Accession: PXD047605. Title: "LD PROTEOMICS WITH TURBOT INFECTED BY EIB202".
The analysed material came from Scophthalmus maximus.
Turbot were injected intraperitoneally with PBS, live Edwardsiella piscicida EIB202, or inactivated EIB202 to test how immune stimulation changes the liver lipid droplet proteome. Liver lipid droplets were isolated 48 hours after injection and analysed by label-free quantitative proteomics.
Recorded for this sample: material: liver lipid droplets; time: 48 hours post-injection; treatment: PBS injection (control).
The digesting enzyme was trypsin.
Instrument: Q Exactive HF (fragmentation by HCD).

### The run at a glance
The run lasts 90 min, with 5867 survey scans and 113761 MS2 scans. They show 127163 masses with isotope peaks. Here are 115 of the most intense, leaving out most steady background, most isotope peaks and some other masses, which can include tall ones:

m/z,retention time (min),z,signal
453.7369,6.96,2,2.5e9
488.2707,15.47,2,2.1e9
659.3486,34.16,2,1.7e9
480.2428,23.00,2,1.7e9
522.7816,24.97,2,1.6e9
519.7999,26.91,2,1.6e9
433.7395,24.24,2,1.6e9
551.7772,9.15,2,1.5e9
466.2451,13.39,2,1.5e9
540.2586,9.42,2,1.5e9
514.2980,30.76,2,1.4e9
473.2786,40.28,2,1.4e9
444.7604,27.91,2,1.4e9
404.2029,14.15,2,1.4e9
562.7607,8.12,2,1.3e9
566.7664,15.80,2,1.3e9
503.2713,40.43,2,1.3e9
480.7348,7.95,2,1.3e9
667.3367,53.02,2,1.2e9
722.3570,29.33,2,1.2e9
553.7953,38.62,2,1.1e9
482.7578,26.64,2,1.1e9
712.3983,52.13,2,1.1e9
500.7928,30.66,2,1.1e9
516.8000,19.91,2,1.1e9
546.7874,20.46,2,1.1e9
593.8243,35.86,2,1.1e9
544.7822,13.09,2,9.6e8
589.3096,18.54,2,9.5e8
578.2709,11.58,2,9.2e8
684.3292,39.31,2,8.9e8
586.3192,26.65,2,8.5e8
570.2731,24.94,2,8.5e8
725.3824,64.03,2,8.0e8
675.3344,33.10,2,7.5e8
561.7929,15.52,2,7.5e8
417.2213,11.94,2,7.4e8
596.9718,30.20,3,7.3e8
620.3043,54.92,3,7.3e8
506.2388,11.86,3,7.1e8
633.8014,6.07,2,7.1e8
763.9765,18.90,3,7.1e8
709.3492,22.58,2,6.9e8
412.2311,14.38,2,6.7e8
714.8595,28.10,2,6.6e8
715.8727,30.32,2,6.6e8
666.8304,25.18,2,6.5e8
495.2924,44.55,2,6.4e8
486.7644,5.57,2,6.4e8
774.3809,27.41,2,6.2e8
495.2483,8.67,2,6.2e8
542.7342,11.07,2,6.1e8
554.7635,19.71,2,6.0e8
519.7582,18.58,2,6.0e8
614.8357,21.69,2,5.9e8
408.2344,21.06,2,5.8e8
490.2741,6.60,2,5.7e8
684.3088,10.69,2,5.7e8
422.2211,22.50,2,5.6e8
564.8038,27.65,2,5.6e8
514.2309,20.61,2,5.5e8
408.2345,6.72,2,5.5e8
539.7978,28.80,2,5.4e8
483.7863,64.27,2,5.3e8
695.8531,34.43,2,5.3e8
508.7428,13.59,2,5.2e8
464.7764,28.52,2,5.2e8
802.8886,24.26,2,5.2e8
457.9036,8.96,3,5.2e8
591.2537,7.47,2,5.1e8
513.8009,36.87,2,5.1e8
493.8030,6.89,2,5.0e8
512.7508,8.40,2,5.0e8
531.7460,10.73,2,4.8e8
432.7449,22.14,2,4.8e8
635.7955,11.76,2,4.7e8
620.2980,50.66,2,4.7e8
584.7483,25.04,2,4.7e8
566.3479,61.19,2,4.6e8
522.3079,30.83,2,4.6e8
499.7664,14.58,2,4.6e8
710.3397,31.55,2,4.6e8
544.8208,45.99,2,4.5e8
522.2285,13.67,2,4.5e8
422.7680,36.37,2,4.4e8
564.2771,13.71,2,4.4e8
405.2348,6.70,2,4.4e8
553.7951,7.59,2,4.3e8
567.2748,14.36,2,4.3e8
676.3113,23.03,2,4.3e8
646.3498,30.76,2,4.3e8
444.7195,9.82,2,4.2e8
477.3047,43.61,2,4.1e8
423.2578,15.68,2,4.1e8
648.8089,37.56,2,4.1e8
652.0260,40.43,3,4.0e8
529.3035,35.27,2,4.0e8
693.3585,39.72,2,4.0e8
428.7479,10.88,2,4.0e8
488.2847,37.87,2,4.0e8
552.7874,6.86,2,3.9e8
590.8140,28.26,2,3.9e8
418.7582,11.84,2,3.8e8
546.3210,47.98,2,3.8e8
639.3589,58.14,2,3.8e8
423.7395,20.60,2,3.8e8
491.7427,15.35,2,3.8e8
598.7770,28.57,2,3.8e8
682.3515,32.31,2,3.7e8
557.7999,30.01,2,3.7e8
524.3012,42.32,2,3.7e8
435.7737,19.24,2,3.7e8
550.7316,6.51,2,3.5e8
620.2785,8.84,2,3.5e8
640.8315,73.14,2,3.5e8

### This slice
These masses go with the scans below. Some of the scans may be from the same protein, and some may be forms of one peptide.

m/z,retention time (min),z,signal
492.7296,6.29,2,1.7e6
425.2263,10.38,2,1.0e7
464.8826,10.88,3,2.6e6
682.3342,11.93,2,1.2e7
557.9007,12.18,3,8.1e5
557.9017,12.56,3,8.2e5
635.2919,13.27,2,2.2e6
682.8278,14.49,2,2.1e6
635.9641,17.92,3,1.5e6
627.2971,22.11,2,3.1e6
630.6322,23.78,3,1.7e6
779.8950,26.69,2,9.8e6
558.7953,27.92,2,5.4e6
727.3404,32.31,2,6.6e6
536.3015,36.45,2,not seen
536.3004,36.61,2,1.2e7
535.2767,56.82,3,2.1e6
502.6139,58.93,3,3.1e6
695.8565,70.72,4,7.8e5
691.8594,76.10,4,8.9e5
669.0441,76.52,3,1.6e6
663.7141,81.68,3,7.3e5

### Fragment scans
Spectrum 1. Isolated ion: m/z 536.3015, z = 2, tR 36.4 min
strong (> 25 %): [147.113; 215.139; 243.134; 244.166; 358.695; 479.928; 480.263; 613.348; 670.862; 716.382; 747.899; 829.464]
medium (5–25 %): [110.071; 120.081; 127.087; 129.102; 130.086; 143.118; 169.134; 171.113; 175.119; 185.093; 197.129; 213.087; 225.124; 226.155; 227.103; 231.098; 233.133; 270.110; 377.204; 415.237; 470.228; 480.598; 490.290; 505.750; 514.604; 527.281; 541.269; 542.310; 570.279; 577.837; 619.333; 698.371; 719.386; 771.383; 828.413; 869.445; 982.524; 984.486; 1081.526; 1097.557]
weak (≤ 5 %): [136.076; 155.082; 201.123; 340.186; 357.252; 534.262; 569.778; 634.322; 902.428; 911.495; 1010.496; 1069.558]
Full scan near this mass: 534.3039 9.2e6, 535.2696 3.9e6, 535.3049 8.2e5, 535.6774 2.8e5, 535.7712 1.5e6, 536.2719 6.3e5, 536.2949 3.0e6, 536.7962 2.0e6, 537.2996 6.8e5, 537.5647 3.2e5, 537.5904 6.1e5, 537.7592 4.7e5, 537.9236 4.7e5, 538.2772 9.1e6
Call: EILPELTEK
Reliability: secure
From: Plakophilin 3 (PKP3, A0A8D3DQT6)
Peak assignments: 129.102: y1-18 | 130.086: y1-17 | 147.113: y1 | 215.139: a2 | 225.124: b2-18 | 243.134: b2 | 340.186: internal-LPE | 358.695: y6^2 | 377.204: y3 | 415.237: y7^2 | 490.290: y4 | 570.279: internal-PELTE | 619.333: y5 | 698.371: y6-18 | 716.382: y6 | 829.464: y7

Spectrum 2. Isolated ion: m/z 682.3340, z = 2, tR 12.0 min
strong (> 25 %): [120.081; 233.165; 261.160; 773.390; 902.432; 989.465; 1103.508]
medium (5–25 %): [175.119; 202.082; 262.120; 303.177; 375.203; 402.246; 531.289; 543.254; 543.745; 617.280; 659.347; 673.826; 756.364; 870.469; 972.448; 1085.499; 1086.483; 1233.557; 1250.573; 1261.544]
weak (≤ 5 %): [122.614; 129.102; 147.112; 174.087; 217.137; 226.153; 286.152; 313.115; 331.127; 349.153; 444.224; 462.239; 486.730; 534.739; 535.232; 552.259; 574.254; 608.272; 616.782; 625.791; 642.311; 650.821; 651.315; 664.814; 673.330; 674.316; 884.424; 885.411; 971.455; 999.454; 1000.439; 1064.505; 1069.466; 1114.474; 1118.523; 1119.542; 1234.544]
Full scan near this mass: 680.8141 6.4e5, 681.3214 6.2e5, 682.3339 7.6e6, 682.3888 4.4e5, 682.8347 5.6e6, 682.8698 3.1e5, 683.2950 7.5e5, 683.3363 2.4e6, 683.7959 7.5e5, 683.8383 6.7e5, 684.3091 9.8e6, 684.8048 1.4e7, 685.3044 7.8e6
Call: LFNSENQEVQR
Reliability: secure
From: Plakophilin 3 (PKP3, A0A8D3DQT6)
Peak assignments: 120.081: imm F | 174.087: internal-NS-28 | 175.119: y1 | 202.082: internal-NS | 233.165: a2 | 261.160: b2 | 262.120: internal-FN | 286.152: y2-17 | 303.177: y2 | 313.115: internal-NSE-18 | 331.127: internal-NSE | 349.153: internal-FNS | 375.203: b3 | 402.246: y3 | 444.224: b4-18 | 462.239: b4 | 531.289: y4 | 543.254: y9-18^2 | 543.745: y9-17^2 | 552.259: y9^2 | 574.254: b5-17 | 616.782: y10-18^2 | 617.280: y10-17^2 | 625.791: y10^2 | 659.347: y5 | 673.330: prec-18^2 | 673.826: prec-17^2 | 756.364: y6-17 | 773.390: y6 | 884.424: y7-18 | 885.411: y7-17 | 902.432: y7 | 971.455: y8-18 | 989.465: y8 | 1085.499: y9-18 | 1086.483: y9-17 | 1103.508: y9 | 1233.557: y10-17 | 1250.573: y10

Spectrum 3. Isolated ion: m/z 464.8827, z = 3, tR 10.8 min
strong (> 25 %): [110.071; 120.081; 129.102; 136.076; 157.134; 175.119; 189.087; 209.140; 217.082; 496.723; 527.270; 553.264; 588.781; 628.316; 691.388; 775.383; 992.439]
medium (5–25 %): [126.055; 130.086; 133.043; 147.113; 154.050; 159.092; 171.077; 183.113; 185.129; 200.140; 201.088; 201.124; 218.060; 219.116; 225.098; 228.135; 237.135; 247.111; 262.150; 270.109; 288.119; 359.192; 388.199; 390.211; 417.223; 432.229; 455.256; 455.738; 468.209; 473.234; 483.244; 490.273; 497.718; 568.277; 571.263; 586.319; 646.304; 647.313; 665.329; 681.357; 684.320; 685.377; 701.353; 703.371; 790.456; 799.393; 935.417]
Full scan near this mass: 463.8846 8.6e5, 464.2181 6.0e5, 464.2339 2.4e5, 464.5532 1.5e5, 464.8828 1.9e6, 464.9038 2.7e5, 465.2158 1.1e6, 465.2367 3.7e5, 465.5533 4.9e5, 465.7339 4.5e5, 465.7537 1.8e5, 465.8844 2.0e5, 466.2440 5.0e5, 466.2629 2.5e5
Call: SEAIGC[Carbamidomethyl]FTHQSR
Reliability: secure
From: Plakophilin 3 (PKP3, A0A8D3DQT6)
Peak assignments: 110.071: imm H | 120.081: imm F | 133.043: imm C(cam) | 157.134: internal-AI-28 | 175.119: y1 | 185.129: internal-AI | 189.087: a2 | 201.088: internal-EA | 217.082: b2 | 218.060: internal-GC[Carbamidomethyl] | 262.150: y2 | 270.109: b3-18 | 288.119: b3 | 388.199: y6^2 | 390.211: y3 | 468.209: y7^2 | 496.723: y8^2 | 527.270: y4 | 553.264: y9^2 | 588.781: y10^2 | 628.316: y5 | 775.383: y6 | 935.417: y7 | 992.439: y8

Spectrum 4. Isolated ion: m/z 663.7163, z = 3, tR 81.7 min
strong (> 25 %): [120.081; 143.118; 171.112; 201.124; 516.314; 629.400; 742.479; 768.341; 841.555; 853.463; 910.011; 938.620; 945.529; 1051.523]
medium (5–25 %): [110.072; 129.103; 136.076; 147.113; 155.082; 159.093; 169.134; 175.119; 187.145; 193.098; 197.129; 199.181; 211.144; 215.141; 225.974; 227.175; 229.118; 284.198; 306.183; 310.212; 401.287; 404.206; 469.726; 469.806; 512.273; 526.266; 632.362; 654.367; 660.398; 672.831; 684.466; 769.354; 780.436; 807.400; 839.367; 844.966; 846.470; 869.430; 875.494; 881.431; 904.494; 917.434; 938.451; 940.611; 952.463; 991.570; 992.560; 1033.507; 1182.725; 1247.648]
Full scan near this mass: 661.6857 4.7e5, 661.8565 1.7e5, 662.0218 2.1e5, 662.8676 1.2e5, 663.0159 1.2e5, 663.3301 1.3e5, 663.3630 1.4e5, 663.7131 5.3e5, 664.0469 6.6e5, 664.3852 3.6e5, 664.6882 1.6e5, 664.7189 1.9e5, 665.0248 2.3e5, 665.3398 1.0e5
Call: VALEQEHMLPVLLDLLR
Reliability: probable
From: Plakophilin 3 (PKP3, A0A8D3DQT6)
Peak assignments: 110.072: imm H | 143.118: a2 | 169.134: internal-PV-28 | 171.112: b2 | 175.119: y1 | 197.129: internal-PV | 199.181: internal-LL-28 | 201.124: internal-LD-28 | 211.144: internal-LP | 227.175: internal-LL | 229.118: internal-LD | 284.198: b3 | 310.212: internal-LPV | 401.287: y3 | 404.206: b7^2 | 469.726: b8^2 | 469.806: y8^2 | 516.314: y4 | 526.266: b9^2 | 629.400: y5 | 660.398: y11^2 | 742.479: y6 | 780.436: y13-17^2 | 807.400: b7 | 841.555: y7 | 844.966: y14-17^2 | 853.463: y14^2 | 910.011: y15^2 | 938.451: b8 | 938.620: y8 | 945.529: y16^2 | 1033.507: b9-18 | 1051.523: b9 | 1182.725: y10 | 1247.648: b11

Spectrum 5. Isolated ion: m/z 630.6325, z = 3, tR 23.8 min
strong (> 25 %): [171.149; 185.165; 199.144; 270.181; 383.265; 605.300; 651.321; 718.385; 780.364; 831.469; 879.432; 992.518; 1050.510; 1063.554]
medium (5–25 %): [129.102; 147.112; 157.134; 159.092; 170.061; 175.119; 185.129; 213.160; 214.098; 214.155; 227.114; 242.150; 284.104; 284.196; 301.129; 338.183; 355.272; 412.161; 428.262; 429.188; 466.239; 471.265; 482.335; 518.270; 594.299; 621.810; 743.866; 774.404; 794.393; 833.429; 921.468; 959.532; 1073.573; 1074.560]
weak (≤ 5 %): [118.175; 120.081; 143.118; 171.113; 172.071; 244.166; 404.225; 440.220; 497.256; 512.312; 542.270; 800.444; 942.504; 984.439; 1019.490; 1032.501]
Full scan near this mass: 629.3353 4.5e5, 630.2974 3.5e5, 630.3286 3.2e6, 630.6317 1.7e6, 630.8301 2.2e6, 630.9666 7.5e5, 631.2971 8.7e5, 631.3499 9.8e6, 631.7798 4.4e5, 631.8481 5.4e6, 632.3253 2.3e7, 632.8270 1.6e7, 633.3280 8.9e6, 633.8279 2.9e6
Call: GGGMTGGETENVQQHLFK
Reliability: probable
From: Plakophilin 3 (PKP3, A0A8D3DQT6)
Peak assignments: 120.081: imm F | 129.102: y1-18 | 147.112: y1 | 172.071: b3 | 743.866: y13^2 | 794.393: y14^2 | 800.444: y6
Further peaks fit a co-eluting peptide: VVALVEGQQYR (2+), giving 175.119: y1 | 199.144: b2 | 270.181: b3 | 338.183: y2 | 383.265: b4 | 466.239: y3 | 482.335: b5 | 594.299: y4 | 651.321: y5 | 780.364: y6 | 879.432: y7 | 992.518: y8 | 1063.554: y9

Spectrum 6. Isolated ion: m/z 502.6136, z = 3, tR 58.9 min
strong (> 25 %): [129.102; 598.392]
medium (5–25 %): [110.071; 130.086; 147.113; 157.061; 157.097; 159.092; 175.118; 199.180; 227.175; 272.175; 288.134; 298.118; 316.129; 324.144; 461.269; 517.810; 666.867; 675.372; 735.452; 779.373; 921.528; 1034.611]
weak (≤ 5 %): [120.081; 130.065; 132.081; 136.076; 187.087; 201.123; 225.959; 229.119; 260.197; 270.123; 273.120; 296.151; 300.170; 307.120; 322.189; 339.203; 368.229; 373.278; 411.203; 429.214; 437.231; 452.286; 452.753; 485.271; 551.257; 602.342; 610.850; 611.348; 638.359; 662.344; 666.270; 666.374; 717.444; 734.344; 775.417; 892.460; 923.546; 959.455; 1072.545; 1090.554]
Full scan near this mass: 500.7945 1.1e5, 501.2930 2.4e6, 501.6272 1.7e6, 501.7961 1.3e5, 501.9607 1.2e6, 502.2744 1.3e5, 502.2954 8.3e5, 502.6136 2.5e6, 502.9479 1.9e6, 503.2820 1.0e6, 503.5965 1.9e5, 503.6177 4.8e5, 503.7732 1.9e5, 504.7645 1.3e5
Call: GVEWLWHPQIIK
Reliability: secure
From: Plakophilin 3 (PKP3, A0A8D3DQT6)
Peak assignments: 110.071: imm H | 129.102: a2 | 130.086: y1-17 | 147.113: y1 | 157.097: b2 | 159.092: imm W | 199.180: internal-II-28 | 201.123: internal-VE-28 | 227.175: internal-II | 229.119: internal-VE | 260.197: y2 | 272.175: internal-WL-28 | 288.134: internal-EW-28 | 296.151: internal-WH-28 | 298.118: internal-EW-18 | 300.170: internal-WL | 316.129: internal-EW | 324.144: internal-WH | 339.203: internal-PQI | 368.229: y6^2 | 373.278: y3 | 411.203: internal-EWL-18 | 429.214: internal-EWL | 437.231: internal-LWH | 452.286: internal-PQII | 452.753: y7-17^2 | 461.269: y7^2 | 517.810: y8^2 | 598.392: y5 | 602.342: y9-17^2 | 610.850: y9^2 | 611.348: y9^2 isotope | 675.372: y10^2 | 735.452: y6 | 921.528: y7 | 1034.611: y8

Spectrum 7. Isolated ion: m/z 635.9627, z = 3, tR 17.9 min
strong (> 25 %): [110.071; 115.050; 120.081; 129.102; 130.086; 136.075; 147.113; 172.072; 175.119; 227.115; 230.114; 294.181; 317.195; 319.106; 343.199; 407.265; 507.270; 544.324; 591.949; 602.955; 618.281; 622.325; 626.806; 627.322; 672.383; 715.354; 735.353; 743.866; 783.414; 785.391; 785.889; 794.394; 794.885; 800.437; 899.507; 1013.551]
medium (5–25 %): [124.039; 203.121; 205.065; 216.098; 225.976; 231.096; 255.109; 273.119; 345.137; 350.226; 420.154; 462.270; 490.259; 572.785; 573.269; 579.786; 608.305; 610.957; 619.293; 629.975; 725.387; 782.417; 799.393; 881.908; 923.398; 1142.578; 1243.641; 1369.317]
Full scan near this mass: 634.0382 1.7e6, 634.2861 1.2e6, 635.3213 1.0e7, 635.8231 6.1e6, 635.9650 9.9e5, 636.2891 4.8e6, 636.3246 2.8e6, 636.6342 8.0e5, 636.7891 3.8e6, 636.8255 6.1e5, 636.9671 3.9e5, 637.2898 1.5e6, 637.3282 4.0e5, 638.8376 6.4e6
Compared with scan 5, this peptide measures about 15.99 Da heavier. Shared peaks include scan 5's b3, y1, y6, y13^2 and y14^2.
Call: GGGM[Oxidation]TGGETENVQQHLFK
Reliability: secure
From: Plakophilin 3 (PKP3, A0A8D3DQT6)
Peak assignments: 110.071: imm H | 115.050: b2 | 120.081: imm F | 129.102: y1-18 | 130.086: y1-17 | 147.113: y1 | 172.072: b3 | 205.065: internal-GM[Oxidation] | 216.098: internal-TGG | 231.096: internal-ET | 255.109: b4-64 | 294.181: y2 | 319.106: b4 | 345.137: internal-TEN | 407.265: y3 | 420.154: b5 | 507.270: internal-QQHL | 544.324: y4 | 622.325: y10^2 | 672.383: y5 | 715.354: y12^2 | 735.353: y13-17^2 | 743.866: y13^2 | 783.414: y6-17 | 785.391: y14-18^2 | 785.889: y14-18^2 isotope | 794.394: y14^2 | 800.437: y6 | 899.507: y7 | 1013.551: y8 | 1243.641: y10

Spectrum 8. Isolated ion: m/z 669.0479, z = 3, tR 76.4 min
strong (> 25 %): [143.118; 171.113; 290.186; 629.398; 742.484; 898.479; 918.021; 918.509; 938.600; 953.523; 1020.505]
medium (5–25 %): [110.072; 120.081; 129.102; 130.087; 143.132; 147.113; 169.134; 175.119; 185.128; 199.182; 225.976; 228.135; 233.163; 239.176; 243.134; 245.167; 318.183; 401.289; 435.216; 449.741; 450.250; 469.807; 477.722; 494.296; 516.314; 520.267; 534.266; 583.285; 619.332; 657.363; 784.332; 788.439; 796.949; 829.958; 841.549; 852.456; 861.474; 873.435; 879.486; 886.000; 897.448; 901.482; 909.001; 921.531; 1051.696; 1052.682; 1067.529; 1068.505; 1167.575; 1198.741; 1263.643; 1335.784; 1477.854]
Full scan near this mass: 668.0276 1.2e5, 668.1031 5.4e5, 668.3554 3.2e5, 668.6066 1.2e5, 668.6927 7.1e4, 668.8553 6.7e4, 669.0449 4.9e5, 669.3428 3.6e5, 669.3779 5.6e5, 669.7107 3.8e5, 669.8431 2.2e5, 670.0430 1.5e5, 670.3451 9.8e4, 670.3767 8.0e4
Against scan 4, this peptide measures about 15.99 Da heavier. Recurring here: scan 4's y1, y3, y4, y5, y6, y7, y8 and y8^2. Shifted by that mass, divided by the ion's charge: that scan's b8^2 to 477.722, b9 to 1067.529, b9^2 to 534.266, b11 to 1263.643, y10 to 1198.741.
Call: VALEQEHM[Oxidation]LPVLLDLLR
Reliability: probable
From: Plakophilin 3 (PKP3, A0A8D3DQT6)
Peak assignments: 110.072: imm H | 143.118: a2 | 171.113: b2 | 175.119: y1 | 185.128: internal-AL | 243.134: internal-LE | 401.289: y3 | 469.807: y8^2 | 477.722: b8^2 | 516.314: y4 | 534.266: b9^2 | 629.398: y5 | 742.484: y6 | 788.439: y13-17^2 | 796.949: y13^2 | 841.549: y7 | 852.456: y14-18^2 | 861.474: y14^2 | 909.001: y15-18^2 | 918.021: y15^2 | 921.531: y16-64^2 | 938.600: y8 | 953.523: y16^2 | 1051.696: y9 | 1067.529: b9 | 1198.741: y10 | 1263.643: b11 | 1335.784: y11

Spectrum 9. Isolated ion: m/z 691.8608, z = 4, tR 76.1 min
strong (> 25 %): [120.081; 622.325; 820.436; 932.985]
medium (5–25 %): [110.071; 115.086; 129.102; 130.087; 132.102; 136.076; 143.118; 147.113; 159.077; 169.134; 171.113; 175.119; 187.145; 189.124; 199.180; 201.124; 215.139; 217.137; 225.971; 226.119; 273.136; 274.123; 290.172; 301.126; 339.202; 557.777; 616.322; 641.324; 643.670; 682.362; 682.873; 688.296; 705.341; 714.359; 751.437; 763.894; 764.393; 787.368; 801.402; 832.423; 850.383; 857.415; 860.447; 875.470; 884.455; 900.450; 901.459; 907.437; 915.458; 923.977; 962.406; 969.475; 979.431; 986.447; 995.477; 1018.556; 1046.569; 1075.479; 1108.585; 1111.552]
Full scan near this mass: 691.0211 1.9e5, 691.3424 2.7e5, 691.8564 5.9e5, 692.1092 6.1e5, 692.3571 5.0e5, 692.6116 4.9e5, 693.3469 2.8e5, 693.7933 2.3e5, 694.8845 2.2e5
Call: VALMEEGGIPQLVEALKETDDELHK
Reliability: secure
From: Plakophilin 3 (PKP3, A0A8D3DQT6)
Peak assignments: 110.071: imm H | 129.102: y1-18 | 130.087: y1-17 | 143.118: a2 | 147.113: y1 | 171.113: b2 | 226.119: internal-PQ | 339.202: internal-IPQ | 557.777: y9^2 | 622.325: y16^3 | 641.324: y5 | 705.341: y12-18^2 | 714.359: y12^2 | 763.894: y13^2 | 764.393: y13^2 isotope | 787.368: b8 | 820.436: y14^2 | 857.415: y7 | 875.470: y15-18^2 | 884.455: y15^2 | 900.450: b9 | 923.977: y16-18^2 | 932.985: y16^2 | 986.447: y8 | 1046.569: y19^2 | 1111.552: b21-17^2

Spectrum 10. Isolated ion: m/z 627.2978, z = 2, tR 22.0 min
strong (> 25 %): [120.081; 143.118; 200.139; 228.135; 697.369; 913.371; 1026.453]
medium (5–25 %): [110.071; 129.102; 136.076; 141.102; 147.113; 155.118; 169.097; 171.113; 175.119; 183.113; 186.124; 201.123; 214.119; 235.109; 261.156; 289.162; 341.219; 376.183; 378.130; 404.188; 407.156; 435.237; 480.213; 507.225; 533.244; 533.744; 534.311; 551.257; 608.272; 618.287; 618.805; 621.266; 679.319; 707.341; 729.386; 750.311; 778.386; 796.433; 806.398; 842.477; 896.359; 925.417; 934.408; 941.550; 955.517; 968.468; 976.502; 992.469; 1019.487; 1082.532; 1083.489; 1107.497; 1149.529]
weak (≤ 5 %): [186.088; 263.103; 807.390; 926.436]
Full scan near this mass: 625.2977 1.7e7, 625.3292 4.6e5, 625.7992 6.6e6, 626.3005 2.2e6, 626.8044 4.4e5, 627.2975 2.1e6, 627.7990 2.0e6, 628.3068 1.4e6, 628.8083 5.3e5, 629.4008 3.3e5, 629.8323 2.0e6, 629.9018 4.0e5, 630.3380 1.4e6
Call: NLIYENMDNK
Reliability: secure
From: Plakophilin 3 (PKP3, A0A8D3DQT6)
Peak assignments: 129.102: y1-18 | 136.076: imm Y | 147.113: y1 | 200.139: a2 | 228.135: b2 | 261.156: y2 | 341.219: b3 | 376.183: y3 | 407.156: internal-YEN | 507.225: y4 | 618.287: prec-18^2 | 621.266: y5 | 750.311: y6 | 913.371: y7 | 1026.453: y8
Further peaks fit a co-eluting peptide: ATDGNVYVPYR (2+), giving 175.119: y1 | 435.237: y3 | 697.369: y5 | 796.433: y6 | 1082.532: y9

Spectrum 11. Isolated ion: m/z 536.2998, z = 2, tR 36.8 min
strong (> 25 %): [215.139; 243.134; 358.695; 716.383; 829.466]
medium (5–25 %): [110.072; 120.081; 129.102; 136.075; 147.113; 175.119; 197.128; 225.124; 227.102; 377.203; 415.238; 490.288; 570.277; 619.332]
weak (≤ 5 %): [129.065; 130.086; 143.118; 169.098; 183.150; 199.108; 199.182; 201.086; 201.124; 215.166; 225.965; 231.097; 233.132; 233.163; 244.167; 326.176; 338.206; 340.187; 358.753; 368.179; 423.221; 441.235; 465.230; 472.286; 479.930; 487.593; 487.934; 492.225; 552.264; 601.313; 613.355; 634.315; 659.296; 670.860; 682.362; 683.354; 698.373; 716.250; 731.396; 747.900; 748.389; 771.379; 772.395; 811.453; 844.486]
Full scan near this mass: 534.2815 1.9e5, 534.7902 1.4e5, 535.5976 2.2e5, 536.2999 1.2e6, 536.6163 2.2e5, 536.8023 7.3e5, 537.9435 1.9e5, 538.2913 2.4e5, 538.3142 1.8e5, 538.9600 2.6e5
The same precursor as scan 1 and at about the same time. Shared peaks include scan 1's y1, y3, y4, y5, y6, y6^2, y7 and y7^2.
Call: EILPELTEK
Reliability: secure
From: Plakophilin 3 (PKP3, A0A8D3DQT6)
Peak assignments: 129.102: y1-18 | 130.086: y1-17 | 147.113: y1 | 199.108: internal-PE-28 | 215.139: a2 | 225.124: b2-18 | 227.102: internal-PE | 231.097: internal-TE | 243.134: b2 | 338.206: b3-18 | 340.187: internal-LPE | 358.695: y6^2 | 377.203: y3 | 415.238: y7^2 | 441.235: internal-PELT | 490.288: y4 | 570.277: internal-PELTE | 619.332: y5 | 698.373: y6-18 | 716.383: y6 | 811.453: y7-18 | 829.466: y7

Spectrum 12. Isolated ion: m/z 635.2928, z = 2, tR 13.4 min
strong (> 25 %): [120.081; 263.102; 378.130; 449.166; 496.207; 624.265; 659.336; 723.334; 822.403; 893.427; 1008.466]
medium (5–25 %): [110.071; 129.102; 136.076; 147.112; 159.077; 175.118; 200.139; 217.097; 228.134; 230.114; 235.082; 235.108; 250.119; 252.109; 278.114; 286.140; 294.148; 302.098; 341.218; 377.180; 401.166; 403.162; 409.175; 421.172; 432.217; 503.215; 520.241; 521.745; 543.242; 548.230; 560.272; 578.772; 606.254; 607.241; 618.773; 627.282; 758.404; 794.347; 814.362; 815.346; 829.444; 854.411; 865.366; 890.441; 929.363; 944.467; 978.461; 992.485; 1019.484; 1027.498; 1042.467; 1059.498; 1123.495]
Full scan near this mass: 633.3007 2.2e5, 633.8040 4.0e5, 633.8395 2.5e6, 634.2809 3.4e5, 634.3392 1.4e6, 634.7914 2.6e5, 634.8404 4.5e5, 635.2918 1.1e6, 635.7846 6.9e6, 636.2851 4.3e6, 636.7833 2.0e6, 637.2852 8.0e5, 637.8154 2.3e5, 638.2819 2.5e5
Against scan 10, the neutral mass is about 15.99 Da heavier. Recurring here: that scan's b2, b3 and y1. Moved by the same mass: that scan's y7 to 929.363, y8 to 1042.467.
Call: NLIYENM[Oxidation]DNK
Reliability: probable
From: Plakophilin 3 (PKP3, A0A8D3DQT6)
Peak assignments: 129.102: y1-18 | 136.076: imm Y | 147.112: y1 | 200.139: a2 | 228.134: b2 | 341.218: b3 | 865.366: y7-64 | 929.363: y7 | 1042.467: y8
Further peaks fit a co-eluting peptide: FDDAVVQSDM[Oxidation]K (2+), giving 263.102: b2 | 294.148: y2 | 378.130: b3 | 409.175: y3 | 449.166: b4 | 496.207: y4 | 548.230: b5 | 624.265: y5 | 723.334: y6 | 822.403: y7 | 1008.466: y9 | 1123.495: y10

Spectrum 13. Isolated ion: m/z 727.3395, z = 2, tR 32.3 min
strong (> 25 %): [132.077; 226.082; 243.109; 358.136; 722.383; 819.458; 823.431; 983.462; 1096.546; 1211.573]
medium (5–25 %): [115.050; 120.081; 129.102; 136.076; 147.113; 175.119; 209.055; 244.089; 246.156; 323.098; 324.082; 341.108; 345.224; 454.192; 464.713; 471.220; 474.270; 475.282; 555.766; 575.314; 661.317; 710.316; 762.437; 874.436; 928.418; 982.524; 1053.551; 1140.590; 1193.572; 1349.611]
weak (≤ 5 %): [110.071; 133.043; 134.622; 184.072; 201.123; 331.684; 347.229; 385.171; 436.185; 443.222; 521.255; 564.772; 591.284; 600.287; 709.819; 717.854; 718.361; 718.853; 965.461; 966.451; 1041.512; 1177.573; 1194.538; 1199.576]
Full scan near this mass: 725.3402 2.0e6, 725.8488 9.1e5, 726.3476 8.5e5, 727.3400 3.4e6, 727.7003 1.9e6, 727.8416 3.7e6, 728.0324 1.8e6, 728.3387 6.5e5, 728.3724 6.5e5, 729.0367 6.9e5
Call: NQDLC[Carbamidomethyl]TFTEVAR
Reliability: secure
From: Plakophilin 3 (PKP3, A0A8D3DQT6)
Peak assignments: 120.081: imm F | 133.043: imm C(cam) | 175.119: y1 | 226.082: b2-17 | 243.109: b2 | 246.156: y2 | 341.108: b3-17 | 345.224: y3 | 358.136: b3 | 443.222: a4 | 454.192: b4-17 | 471.220: b4 | 474.270: y4 | 575.314: y5 | 661.317: y11-18^2 | 722.383: y6 | 823.431: y7 | 965.461: y8-18 | 983.462: y8 | 1096.546: y9 | 1193.572: y10-18 | 1194.538: y10-17 | 1211.573: y10

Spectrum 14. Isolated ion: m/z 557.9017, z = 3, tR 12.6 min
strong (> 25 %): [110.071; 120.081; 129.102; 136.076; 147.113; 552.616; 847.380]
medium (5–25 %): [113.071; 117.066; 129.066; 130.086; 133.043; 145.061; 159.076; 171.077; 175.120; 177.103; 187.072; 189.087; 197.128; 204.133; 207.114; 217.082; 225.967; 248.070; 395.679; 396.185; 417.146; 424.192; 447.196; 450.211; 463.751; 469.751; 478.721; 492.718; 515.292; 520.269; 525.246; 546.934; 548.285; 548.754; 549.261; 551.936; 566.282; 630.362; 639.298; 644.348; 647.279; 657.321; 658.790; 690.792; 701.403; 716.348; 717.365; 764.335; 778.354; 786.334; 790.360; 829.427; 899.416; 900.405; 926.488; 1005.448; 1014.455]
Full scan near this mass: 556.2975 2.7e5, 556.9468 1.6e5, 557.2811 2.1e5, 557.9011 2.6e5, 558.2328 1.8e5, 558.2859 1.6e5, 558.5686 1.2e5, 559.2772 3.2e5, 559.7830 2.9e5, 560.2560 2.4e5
Call: SGFSC[Carbamidomethyl]QSAGPDM[Oxidation]FHK
Reliability: secure
From: Plakophilin 3 (PKP3, A0A8D3DQT6)
Peak assignments: 110.071: imm H | 117.066: a2 | 120.081: imm F | 129.102: y1-18 | 130.086: y1-17 | 133.043: imm C(cam) | 145.061: b2 | 147.113: y1 | 395.679: y6^2 | 417.146: internal-GPDM[Oxidation] | 424.192: y7^2 | 647.279: y11^2 | 658.790: y12-64^2 | 690.792: y12^2 | 764.335: y13^2 | 790.360: y6 | 847.380: y7 | 900.405: y8-18 | 1005.448: y9

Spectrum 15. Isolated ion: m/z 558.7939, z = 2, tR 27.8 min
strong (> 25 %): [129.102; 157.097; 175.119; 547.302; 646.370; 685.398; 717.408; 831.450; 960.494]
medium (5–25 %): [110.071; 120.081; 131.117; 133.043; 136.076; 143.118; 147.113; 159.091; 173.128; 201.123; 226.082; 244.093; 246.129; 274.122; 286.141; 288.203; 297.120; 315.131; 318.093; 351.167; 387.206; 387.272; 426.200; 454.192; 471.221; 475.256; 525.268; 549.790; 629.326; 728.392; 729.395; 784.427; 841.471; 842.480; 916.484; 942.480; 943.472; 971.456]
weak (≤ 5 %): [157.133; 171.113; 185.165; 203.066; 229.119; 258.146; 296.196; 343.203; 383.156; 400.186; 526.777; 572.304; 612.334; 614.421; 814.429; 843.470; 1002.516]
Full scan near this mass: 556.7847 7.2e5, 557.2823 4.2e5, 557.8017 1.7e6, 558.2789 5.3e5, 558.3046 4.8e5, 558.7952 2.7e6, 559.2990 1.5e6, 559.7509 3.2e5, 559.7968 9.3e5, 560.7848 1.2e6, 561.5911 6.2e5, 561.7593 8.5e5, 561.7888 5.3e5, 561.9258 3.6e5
Call: GVENAVC[Carbamidomethyl]VLR
Reliability: secure
From: Plakophilin 3 (PKP3, A0A8D3DQT6)
Peak assignments: 129.102: a2 | 133.043: imm C(cam) | 143.118: internal-AV-28 | 157.097: b2 | 171.113: internal-AV | 175.119: y1 | 201.123: internal-VE-28 | 226.082: internal-EN-18 | 229.119: internal-VE | 244.093: internal-EN | 258.146: a3 | 286.141: b3 | 288.203: y2 | 297.120: internal-ENA-18 | 315.131: internal-ENA | 383.156: b4-17 | 387.272: y3 | 400.186: b4 | 454.192: b5-17 | 471.221: b5 | 547.302: y4 | 549.790: prec-18^2 | 646.370: y5 | 717.408: y6 | 814.429: y7-17 | 831.450: y7 | 942.480: b9 | 943.472: y8-17 | 960.494: y8

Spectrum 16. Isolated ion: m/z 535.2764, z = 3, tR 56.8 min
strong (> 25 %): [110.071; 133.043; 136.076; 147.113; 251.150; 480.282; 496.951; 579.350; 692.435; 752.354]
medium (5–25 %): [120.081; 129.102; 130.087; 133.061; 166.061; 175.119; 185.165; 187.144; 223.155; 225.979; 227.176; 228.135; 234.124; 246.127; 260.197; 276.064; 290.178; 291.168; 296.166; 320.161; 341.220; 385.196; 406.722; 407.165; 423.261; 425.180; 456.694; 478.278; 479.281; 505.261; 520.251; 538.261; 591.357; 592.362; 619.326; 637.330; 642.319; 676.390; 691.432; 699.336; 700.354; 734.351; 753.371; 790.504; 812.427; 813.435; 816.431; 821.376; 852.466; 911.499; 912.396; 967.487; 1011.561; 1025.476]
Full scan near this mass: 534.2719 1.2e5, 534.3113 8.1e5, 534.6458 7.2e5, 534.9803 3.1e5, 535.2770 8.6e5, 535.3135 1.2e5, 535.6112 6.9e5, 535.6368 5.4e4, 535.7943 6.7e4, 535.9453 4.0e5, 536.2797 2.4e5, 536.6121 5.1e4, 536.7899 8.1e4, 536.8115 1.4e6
Call: ETHGLVDC[Carbamidomethyl]LVGYIK
Reliability: secure
From: Plakophilin 3 (PKP3, A0A8D3DQT6)
Peak assignments: 110.071: imm H | 129.102: y1-18 | 130.087: y1-17 | 133.043: imm C(cam) | 136.076: imm Y | 147.113: y1 | 260.197: y2 | 276.064: internal-DC[Carbamidomethyl] | 290.178: y5^2 | 320.161: internal-VGY | 407.165: b4-18 | 423.261: y3 | 425.180: b4 | 456.694: b8^2 | 480.282: y4 | 520.251: b5-18 | 538.261: b5 | 579.350: y5 | 619.326: b6-18 | 637.330: b6 | 692.435: y6 | 734.351: b7-18 | 752.354: b7 | 852.466: y7 | 912.396: b8 | 967.487: y8 | 1025.476: b9

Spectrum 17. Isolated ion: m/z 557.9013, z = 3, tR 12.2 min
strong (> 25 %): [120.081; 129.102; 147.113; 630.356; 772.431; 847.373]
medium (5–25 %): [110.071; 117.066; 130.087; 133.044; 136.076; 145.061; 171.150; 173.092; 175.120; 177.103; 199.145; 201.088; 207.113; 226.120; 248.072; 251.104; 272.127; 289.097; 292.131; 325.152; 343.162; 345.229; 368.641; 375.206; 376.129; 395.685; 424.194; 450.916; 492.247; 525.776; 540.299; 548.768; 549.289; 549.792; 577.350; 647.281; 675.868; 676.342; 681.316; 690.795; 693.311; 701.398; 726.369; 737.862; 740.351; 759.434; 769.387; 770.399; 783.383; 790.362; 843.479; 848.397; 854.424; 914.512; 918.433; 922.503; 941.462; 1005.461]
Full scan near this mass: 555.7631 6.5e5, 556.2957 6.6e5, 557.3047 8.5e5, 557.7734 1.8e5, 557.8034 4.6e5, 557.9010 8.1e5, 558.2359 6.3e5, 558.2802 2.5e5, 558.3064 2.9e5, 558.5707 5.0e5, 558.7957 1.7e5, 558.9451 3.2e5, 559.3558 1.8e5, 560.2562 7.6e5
Same precursor as scan 14 and at about the same time. The peaks in common include that scan's y1, y6, y6^2, y7, y7^2, y9, y11^2 and y12^2.
Call: SGFSC[Carbamidomethyl]QSAGPDM[Oxidation]FHK
Reliability: secure
From: Plakophilin 3 (PKP3, A0A8D3DQT6)
Peak assignments: 110.071: imm H | 117.066: a2 | 120.081: imm F | 129.102: y1-18 | 130.087: y1-17 | 133.044: imm C(cam) | 145.061: b2 | 147.113: y1 | 226.120: internal-AGP | 292.131: b3 | 376.129: internal-SC[Carbamidomethyl]Q | 395.685: y6^2 | 424.194: y7^2 | 647.281: y11^2 | 690.795: y12^2 | 693.311: y5 | 783.383: y7-64 | 790.362: y6 | 847.373: y7 | 854.424: y8-64 | 918.433: y8 | 1005.461: y9
Further peaks fit a co-eluting peptide: EAAAAAPSLSAR (2+), giving 175.120: y1 | 201.088: b2 | 272.127: b3 | 343.162: b4 | 701.398: y7 | 843.479: y9 | 914.512: y10

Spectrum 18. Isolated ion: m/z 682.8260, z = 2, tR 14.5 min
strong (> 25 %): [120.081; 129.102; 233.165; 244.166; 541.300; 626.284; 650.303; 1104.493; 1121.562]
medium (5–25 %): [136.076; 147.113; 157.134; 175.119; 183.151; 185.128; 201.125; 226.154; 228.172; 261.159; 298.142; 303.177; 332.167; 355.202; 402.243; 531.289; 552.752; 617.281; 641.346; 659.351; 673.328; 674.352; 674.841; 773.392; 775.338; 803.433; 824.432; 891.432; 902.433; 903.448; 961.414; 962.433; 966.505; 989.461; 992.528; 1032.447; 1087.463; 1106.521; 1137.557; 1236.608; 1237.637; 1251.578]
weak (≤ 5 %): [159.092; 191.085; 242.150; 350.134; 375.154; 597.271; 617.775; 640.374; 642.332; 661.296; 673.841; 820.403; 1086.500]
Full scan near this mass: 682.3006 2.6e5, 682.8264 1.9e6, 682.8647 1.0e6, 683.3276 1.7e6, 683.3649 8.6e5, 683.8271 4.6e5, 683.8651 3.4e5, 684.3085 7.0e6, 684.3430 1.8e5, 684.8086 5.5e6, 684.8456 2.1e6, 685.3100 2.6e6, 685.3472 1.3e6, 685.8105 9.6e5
Compared with scan 2, the neutral mass is about 0.98 Da heavier. Recurring here: that scan's y1, y2, y3, y4, y5, y6, y7 and y8. Moved by the same mass, divided by the ion's charge: scan 2's y9 to 1104.493, y9^2 to 552.752, y10 to 1251.578, y10^2 to 626.284.
Call: LFN[Deamidated]SENQEVQR
Reliability: secure
From: Plakophilin 3 (PKP3, A0A8D3DQT6)
Peak assignments: 120.081: imm F | 175.119: y1 | 233.165: a2 | 261.159: b2 | 303.177: y2 | 350.134: internal-FN[Deamidated]S | 402.243: y3 | 531.289: y4 | 552.752: y9^2 | 617.281: y10-18^2 | 617.775: y10-17^2 | 626.284: y10^2 | 641.346: y5-18 | 642.332: y5-17 | 659.351: y5 | 773.392: y6 | 902.433: y7 | 989.461: y8 | 1086.500: y9-18 | 1087.463: y9-17 | 1104.493: y9 | 1251.578: y10

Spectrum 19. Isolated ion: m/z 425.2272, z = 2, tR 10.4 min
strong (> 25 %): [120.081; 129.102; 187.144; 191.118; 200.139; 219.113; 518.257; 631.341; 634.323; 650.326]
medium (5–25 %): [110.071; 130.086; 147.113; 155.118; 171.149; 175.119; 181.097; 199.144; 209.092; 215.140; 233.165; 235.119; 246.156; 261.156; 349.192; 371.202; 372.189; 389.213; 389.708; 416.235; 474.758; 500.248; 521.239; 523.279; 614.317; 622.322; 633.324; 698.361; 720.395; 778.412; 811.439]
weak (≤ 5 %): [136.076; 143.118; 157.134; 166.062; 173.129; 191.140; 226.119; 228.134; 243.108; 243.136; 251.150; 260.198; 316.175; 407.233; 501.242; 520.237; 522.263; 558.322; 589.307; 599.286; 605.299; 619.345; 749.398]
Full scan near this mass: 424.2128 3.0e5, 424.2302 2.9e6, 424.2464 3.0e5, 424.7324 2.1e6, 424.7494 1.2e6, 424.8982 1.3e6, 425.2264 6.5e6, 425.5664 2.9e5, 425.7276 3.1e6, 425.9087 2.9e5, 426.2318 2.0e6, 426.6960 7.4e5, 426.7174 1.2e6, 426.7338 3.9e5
Call: AFLEQNK
Reliability: secure
From: Plakophilin 3 (PKP3, A0A8D3DQT6)
Peak assignments: 120.081: imm F | 129.102: y1-18 | 130.086: y1-17 | 147.113: y1 | 191.118: a2 | 215.140: internal-LE-28 | 219.113: b2 | 243.108: internal-QN | 243.136: internal-LE | 261.156: y2 | 316.175: y5^2 | 371.202: y3-18 | 372.189: y3-17 | 389.213: y3 | 389.708: y6^2 | 500.248: y4-18 | 518.257: y4 | 614.317: y5-17 | 631.341: y5 | 778.412: y6

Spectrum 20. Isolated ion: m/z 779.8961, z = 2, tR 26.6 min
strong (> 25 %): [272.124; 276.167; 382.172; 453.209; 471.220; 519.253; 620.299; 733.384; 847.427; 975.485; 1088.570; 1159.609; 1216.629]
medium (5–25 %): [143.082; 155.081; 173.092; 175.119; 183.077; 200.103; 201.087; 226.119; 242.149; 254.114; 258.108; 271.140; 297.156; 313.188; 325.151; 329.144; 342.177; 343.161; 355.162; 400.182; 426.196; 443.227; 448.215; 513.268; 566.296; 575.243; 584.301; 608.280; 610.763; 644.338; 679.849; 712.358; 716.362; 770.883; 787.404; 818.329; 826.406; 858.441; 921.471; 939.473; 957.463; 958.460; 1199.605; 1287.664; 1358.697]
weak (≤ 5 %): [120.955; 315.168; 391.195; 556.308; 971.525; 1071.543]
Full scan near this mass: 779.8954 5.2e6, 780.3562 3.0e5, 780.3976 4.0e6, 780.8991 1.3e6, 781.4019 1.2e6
Call: EAAAGALQNITAGDTR
Reliability: secure
From: Plakophilin 3 (PKP3, A0A8D3DQT6)
Peak assignments: 143.082: internal-AA | 173.092: a2 | 175.119: y1 | 183.077: b2-18 | 200.103: internal-AAG | 201.087: b2 | 242.149: internal-LQ | 254.114: b3-18 | 271.140: internal-AAAG | 272.124: b3 | 276.167: y2 | 313.188: internal-ALQ | 315.168: a4 | 325.151: b4-18 | 343.161: b4 | 382.172: b5-18 | 391.195: y3 | 400.182: b5 | 443.227: a6 | 448.215: y4 | 453.209: b6-18 | 471.220: b6 | 519.253: y5 | 556.308: a7 | 566.296: b7-18 | 584.301: b7 | 620.299: y6 | 644.338: y13^2 | 679.849: y14^2 | 712.358: b8 | 716.362: y7-17 | 733.384: y7 | 770.883: prec-18^2 | 826.406: b9 | 847.427: y8 | 921.471: b10-18 | 958.460: y9-17 | 975.485: y9 | 1071.543: y10-17 | 1088.570: y10 | 1159.609: y11 | 1199.605: y12-17 | 1216.629: y12 | 1287.664: y13 | 1358.697: y14

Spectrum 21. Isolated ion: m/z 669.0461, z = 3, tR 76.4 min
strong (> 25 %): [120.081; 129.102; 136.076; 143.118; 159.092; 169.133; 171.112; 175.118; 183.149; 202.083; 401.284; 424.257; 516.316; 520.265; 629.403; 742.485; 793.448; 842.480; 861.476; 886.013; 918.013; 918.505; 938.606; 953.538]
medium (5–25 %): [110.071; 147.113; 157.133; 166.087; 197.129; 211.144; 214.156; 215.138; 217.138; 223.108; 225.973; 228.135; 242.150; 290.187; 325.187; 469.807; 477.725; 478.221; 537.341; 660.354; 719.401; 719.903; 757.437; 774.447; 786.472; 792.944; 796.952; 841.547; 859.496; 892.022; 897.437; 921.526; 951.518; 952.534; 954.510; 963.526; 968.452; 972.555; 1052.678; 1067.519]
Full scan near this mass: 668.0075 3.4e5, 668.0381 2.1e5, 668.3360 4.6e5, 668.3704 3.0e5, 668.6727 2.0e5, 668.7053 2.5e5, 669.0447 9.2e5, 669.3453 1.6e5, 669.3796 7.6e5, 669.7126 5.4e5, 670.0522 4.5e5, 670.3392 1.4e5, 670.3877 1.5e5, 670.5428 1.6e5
The same precursor as scan 8 and at about the same time. Shared peaks include that scan's y6, y7, y8, y8^2, y13^2, y14^2, y15^2 and y16^2.
Call: VALEQEHM[Oxidation]LPVLLDLLR
Reliability: secure
From: Plakophilin 3 (PKP3, A0A8D3DQT6)
Peak assignments: 110.071: imm H | 143.118: a2 | 171.112: b2 | 175.118: y1 | 401.284: y3 | 469.807: y8^2 | 477.725: b8^2 | 516.316: y4 | 629.403: y5 | 742.485: y6 | 796.952: y13^2 | 841.547: y7 | 861.476: y14^2 | 886.013: y15-64^2 | 918.013: y15^2 | 921.526: y16-64^2 | 938.606: y8 | 953.538: y16^2 | 1067.519: b9

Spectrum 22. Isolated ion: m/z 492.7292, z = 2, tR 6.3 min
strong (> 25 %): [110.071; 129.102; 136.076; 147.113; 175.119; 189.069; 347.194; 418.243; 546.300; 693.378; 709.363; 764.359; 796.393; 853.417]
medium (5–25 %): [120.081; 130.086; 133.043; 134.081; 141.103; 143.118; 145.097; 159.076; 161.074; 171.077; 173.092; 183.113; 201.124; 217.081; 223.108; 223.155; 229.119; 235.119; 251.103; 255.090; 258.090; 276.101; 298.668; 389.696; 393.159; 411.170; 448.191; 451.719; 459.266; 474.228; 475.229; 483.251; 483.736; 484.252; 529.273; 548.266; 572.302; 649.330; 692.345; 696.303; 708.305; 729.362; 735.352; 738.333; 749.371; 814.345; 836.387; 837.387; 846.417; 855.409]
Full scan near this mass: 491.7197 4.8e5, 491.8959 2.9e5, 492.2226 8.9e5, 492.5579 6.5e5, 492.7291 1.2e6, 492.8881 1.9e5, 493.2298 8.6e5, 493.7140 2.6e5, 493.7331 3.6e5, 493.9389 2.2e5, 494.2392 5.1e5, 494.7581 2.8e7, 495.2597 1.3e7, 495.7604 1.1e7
Call: MGSYQGSVR
Reliability: probable
From: Plakophilin 3 (PKP3, A0A8D3DQT6)
Peak assignments: 136.076: imm Y | 161.074: a2 | 175.119: y1 | 189.069: b2 | 223.108: internal-SY-28 | 251.103: internal-SY | 258.090: b3-18 | 276.101: b3 | 389.696: y7-18^2 | 418.243: y4 | 529.273: y5-17 | 546.300: y5 | 709.363: y6 | 796.393: y7 | 836.387: y8-17 | 853.417: y8

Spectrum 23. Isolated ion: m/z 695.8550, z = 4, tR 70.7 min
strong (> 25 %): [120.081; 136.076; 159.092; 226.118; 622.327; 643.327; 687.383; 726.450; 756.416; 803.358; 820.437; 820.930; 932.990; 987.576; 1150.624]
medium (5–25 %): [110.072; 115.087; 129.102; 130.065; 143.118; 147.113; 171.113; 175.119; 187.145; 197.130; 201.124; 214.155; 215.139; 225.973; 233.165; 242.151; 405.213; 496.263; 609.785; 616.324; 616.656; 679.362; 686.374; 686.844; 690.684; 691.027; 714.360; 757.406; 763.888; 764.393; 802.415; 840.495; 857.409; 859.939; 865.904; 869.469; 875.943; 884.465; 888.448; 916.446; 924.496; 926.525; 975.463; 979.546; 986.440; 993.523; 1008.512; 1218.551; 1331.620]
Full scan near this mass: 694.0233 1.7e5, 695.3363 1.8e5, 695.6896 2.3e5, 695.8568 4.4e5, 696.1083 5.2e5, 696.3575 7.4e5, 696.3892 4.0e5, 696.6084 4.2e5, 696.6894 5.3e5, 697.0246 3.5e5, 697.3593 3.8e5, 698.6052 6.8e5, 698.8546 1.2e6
Against scan 9, this peptide measures about 15.98 Da heavier. Recurring here: that scan's y7, y8, y12^2, y13^2, y14^2, y15^2, y16^2 and y16^3. Moved by the same mass: scan 9's b8 to 803.358, b9 to 916.446.
Call: VALM[Oxidation]EEGGIPQLVEALKETDDELHK
Reliability: probable
From: Plakophilin 3 (PKP3, A0A8D3DQT6)
Peak assignments: 110.072: imm H | 129.102: y1-18 | 143.118: a2 | 147.113: y1 | 171.113: b2 | 622.327: y16^3 | 714.360: y12^2 | 763.888: y13^2 | 764.393: y13^2 isotope | 803.358: b8 | 820.437: y14^2 | 857.409: y7 | 875.943: y15-17^2 | 884.465: y15^2 | 888.448: a9 | 916.446: b9 | 932.990: y16^2 | 986.440: y8

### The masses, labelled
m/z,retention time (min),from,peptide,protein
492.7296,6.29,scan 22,MGSYQGSVR,PKP3
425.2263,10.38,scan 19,AFLEQNK,PKP3
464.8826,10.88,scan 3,SEAIGC[Carbamidomethyl]FTHQSR,PKP3
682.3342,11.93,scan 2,LFNSENQEVQR,PKP3
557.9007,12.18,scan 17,SGFSC[Carbamidomethyl]QSAGPDM[Oxidation]FHK,PKP3
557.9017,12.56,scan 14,SGFSC[Carbamidomethyl]QSAGPDM[Oxidation]FHK,PKP3
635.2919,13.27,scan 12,NLIYENM[Oxidation]DNK,PKP3
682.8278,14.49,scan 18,LFN[Deamidated]SENQEVQR,PKP3
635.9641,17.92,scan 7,GGGM[Oxidation]TGGETENVQQHLFK,PKP3
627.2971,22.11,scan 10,NLIYENMDNK,PKP3
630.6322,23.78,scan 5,GGGMTGGETENVQQHLFK,PKP3
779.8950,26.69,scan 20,EAAAGALQNITAGDTR,PKP3
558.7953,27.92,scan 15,GVENAVC[Carbamidomethyl]VLR,PKP3
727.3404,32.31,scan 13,NQDLC[Carbamidomethyl]TFTEVAR,PKP3
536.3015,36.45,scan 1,EILPELTEK,PKP3
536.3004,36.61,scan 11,EILPELTEK,PKP3
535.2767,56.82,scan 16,ETHGLVDC[Carbamidomethyl]LVGYIK,PKP3
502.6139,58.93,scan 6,GVEWLWHPQIIK,PKP3
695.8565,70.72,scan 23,VALM[Oxidation]EEGGIPQLVEALKETDDELHK,PKP3
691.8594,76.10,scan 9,VALMEEGGIPQLVEALKETDDELHK,PKP3
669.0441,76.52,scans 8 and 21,VALEQEHM[Oxidation]LPVLLDLLR,PKP3
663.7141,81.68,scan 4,VALEQEHMLPVLLDLLR,PKP3

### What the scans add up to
- Scans 1, 2, 3, 4, 5, 6, 7, 8, 9, 10, 11, 12, 13, 14, 15, 16, 17, 18, 19, 20, 21, 22 and 23: 15 peptides of Plakophilin 3 (PKP3, A0A8D3DQT6). These scans cover residues 114-128, 167-175, 258-275, 420-430, 438-472, 494-502, 549-569, 574-583, 613-624, 631-642, 646-657, 674-689 and 697-713 of its 848 residues.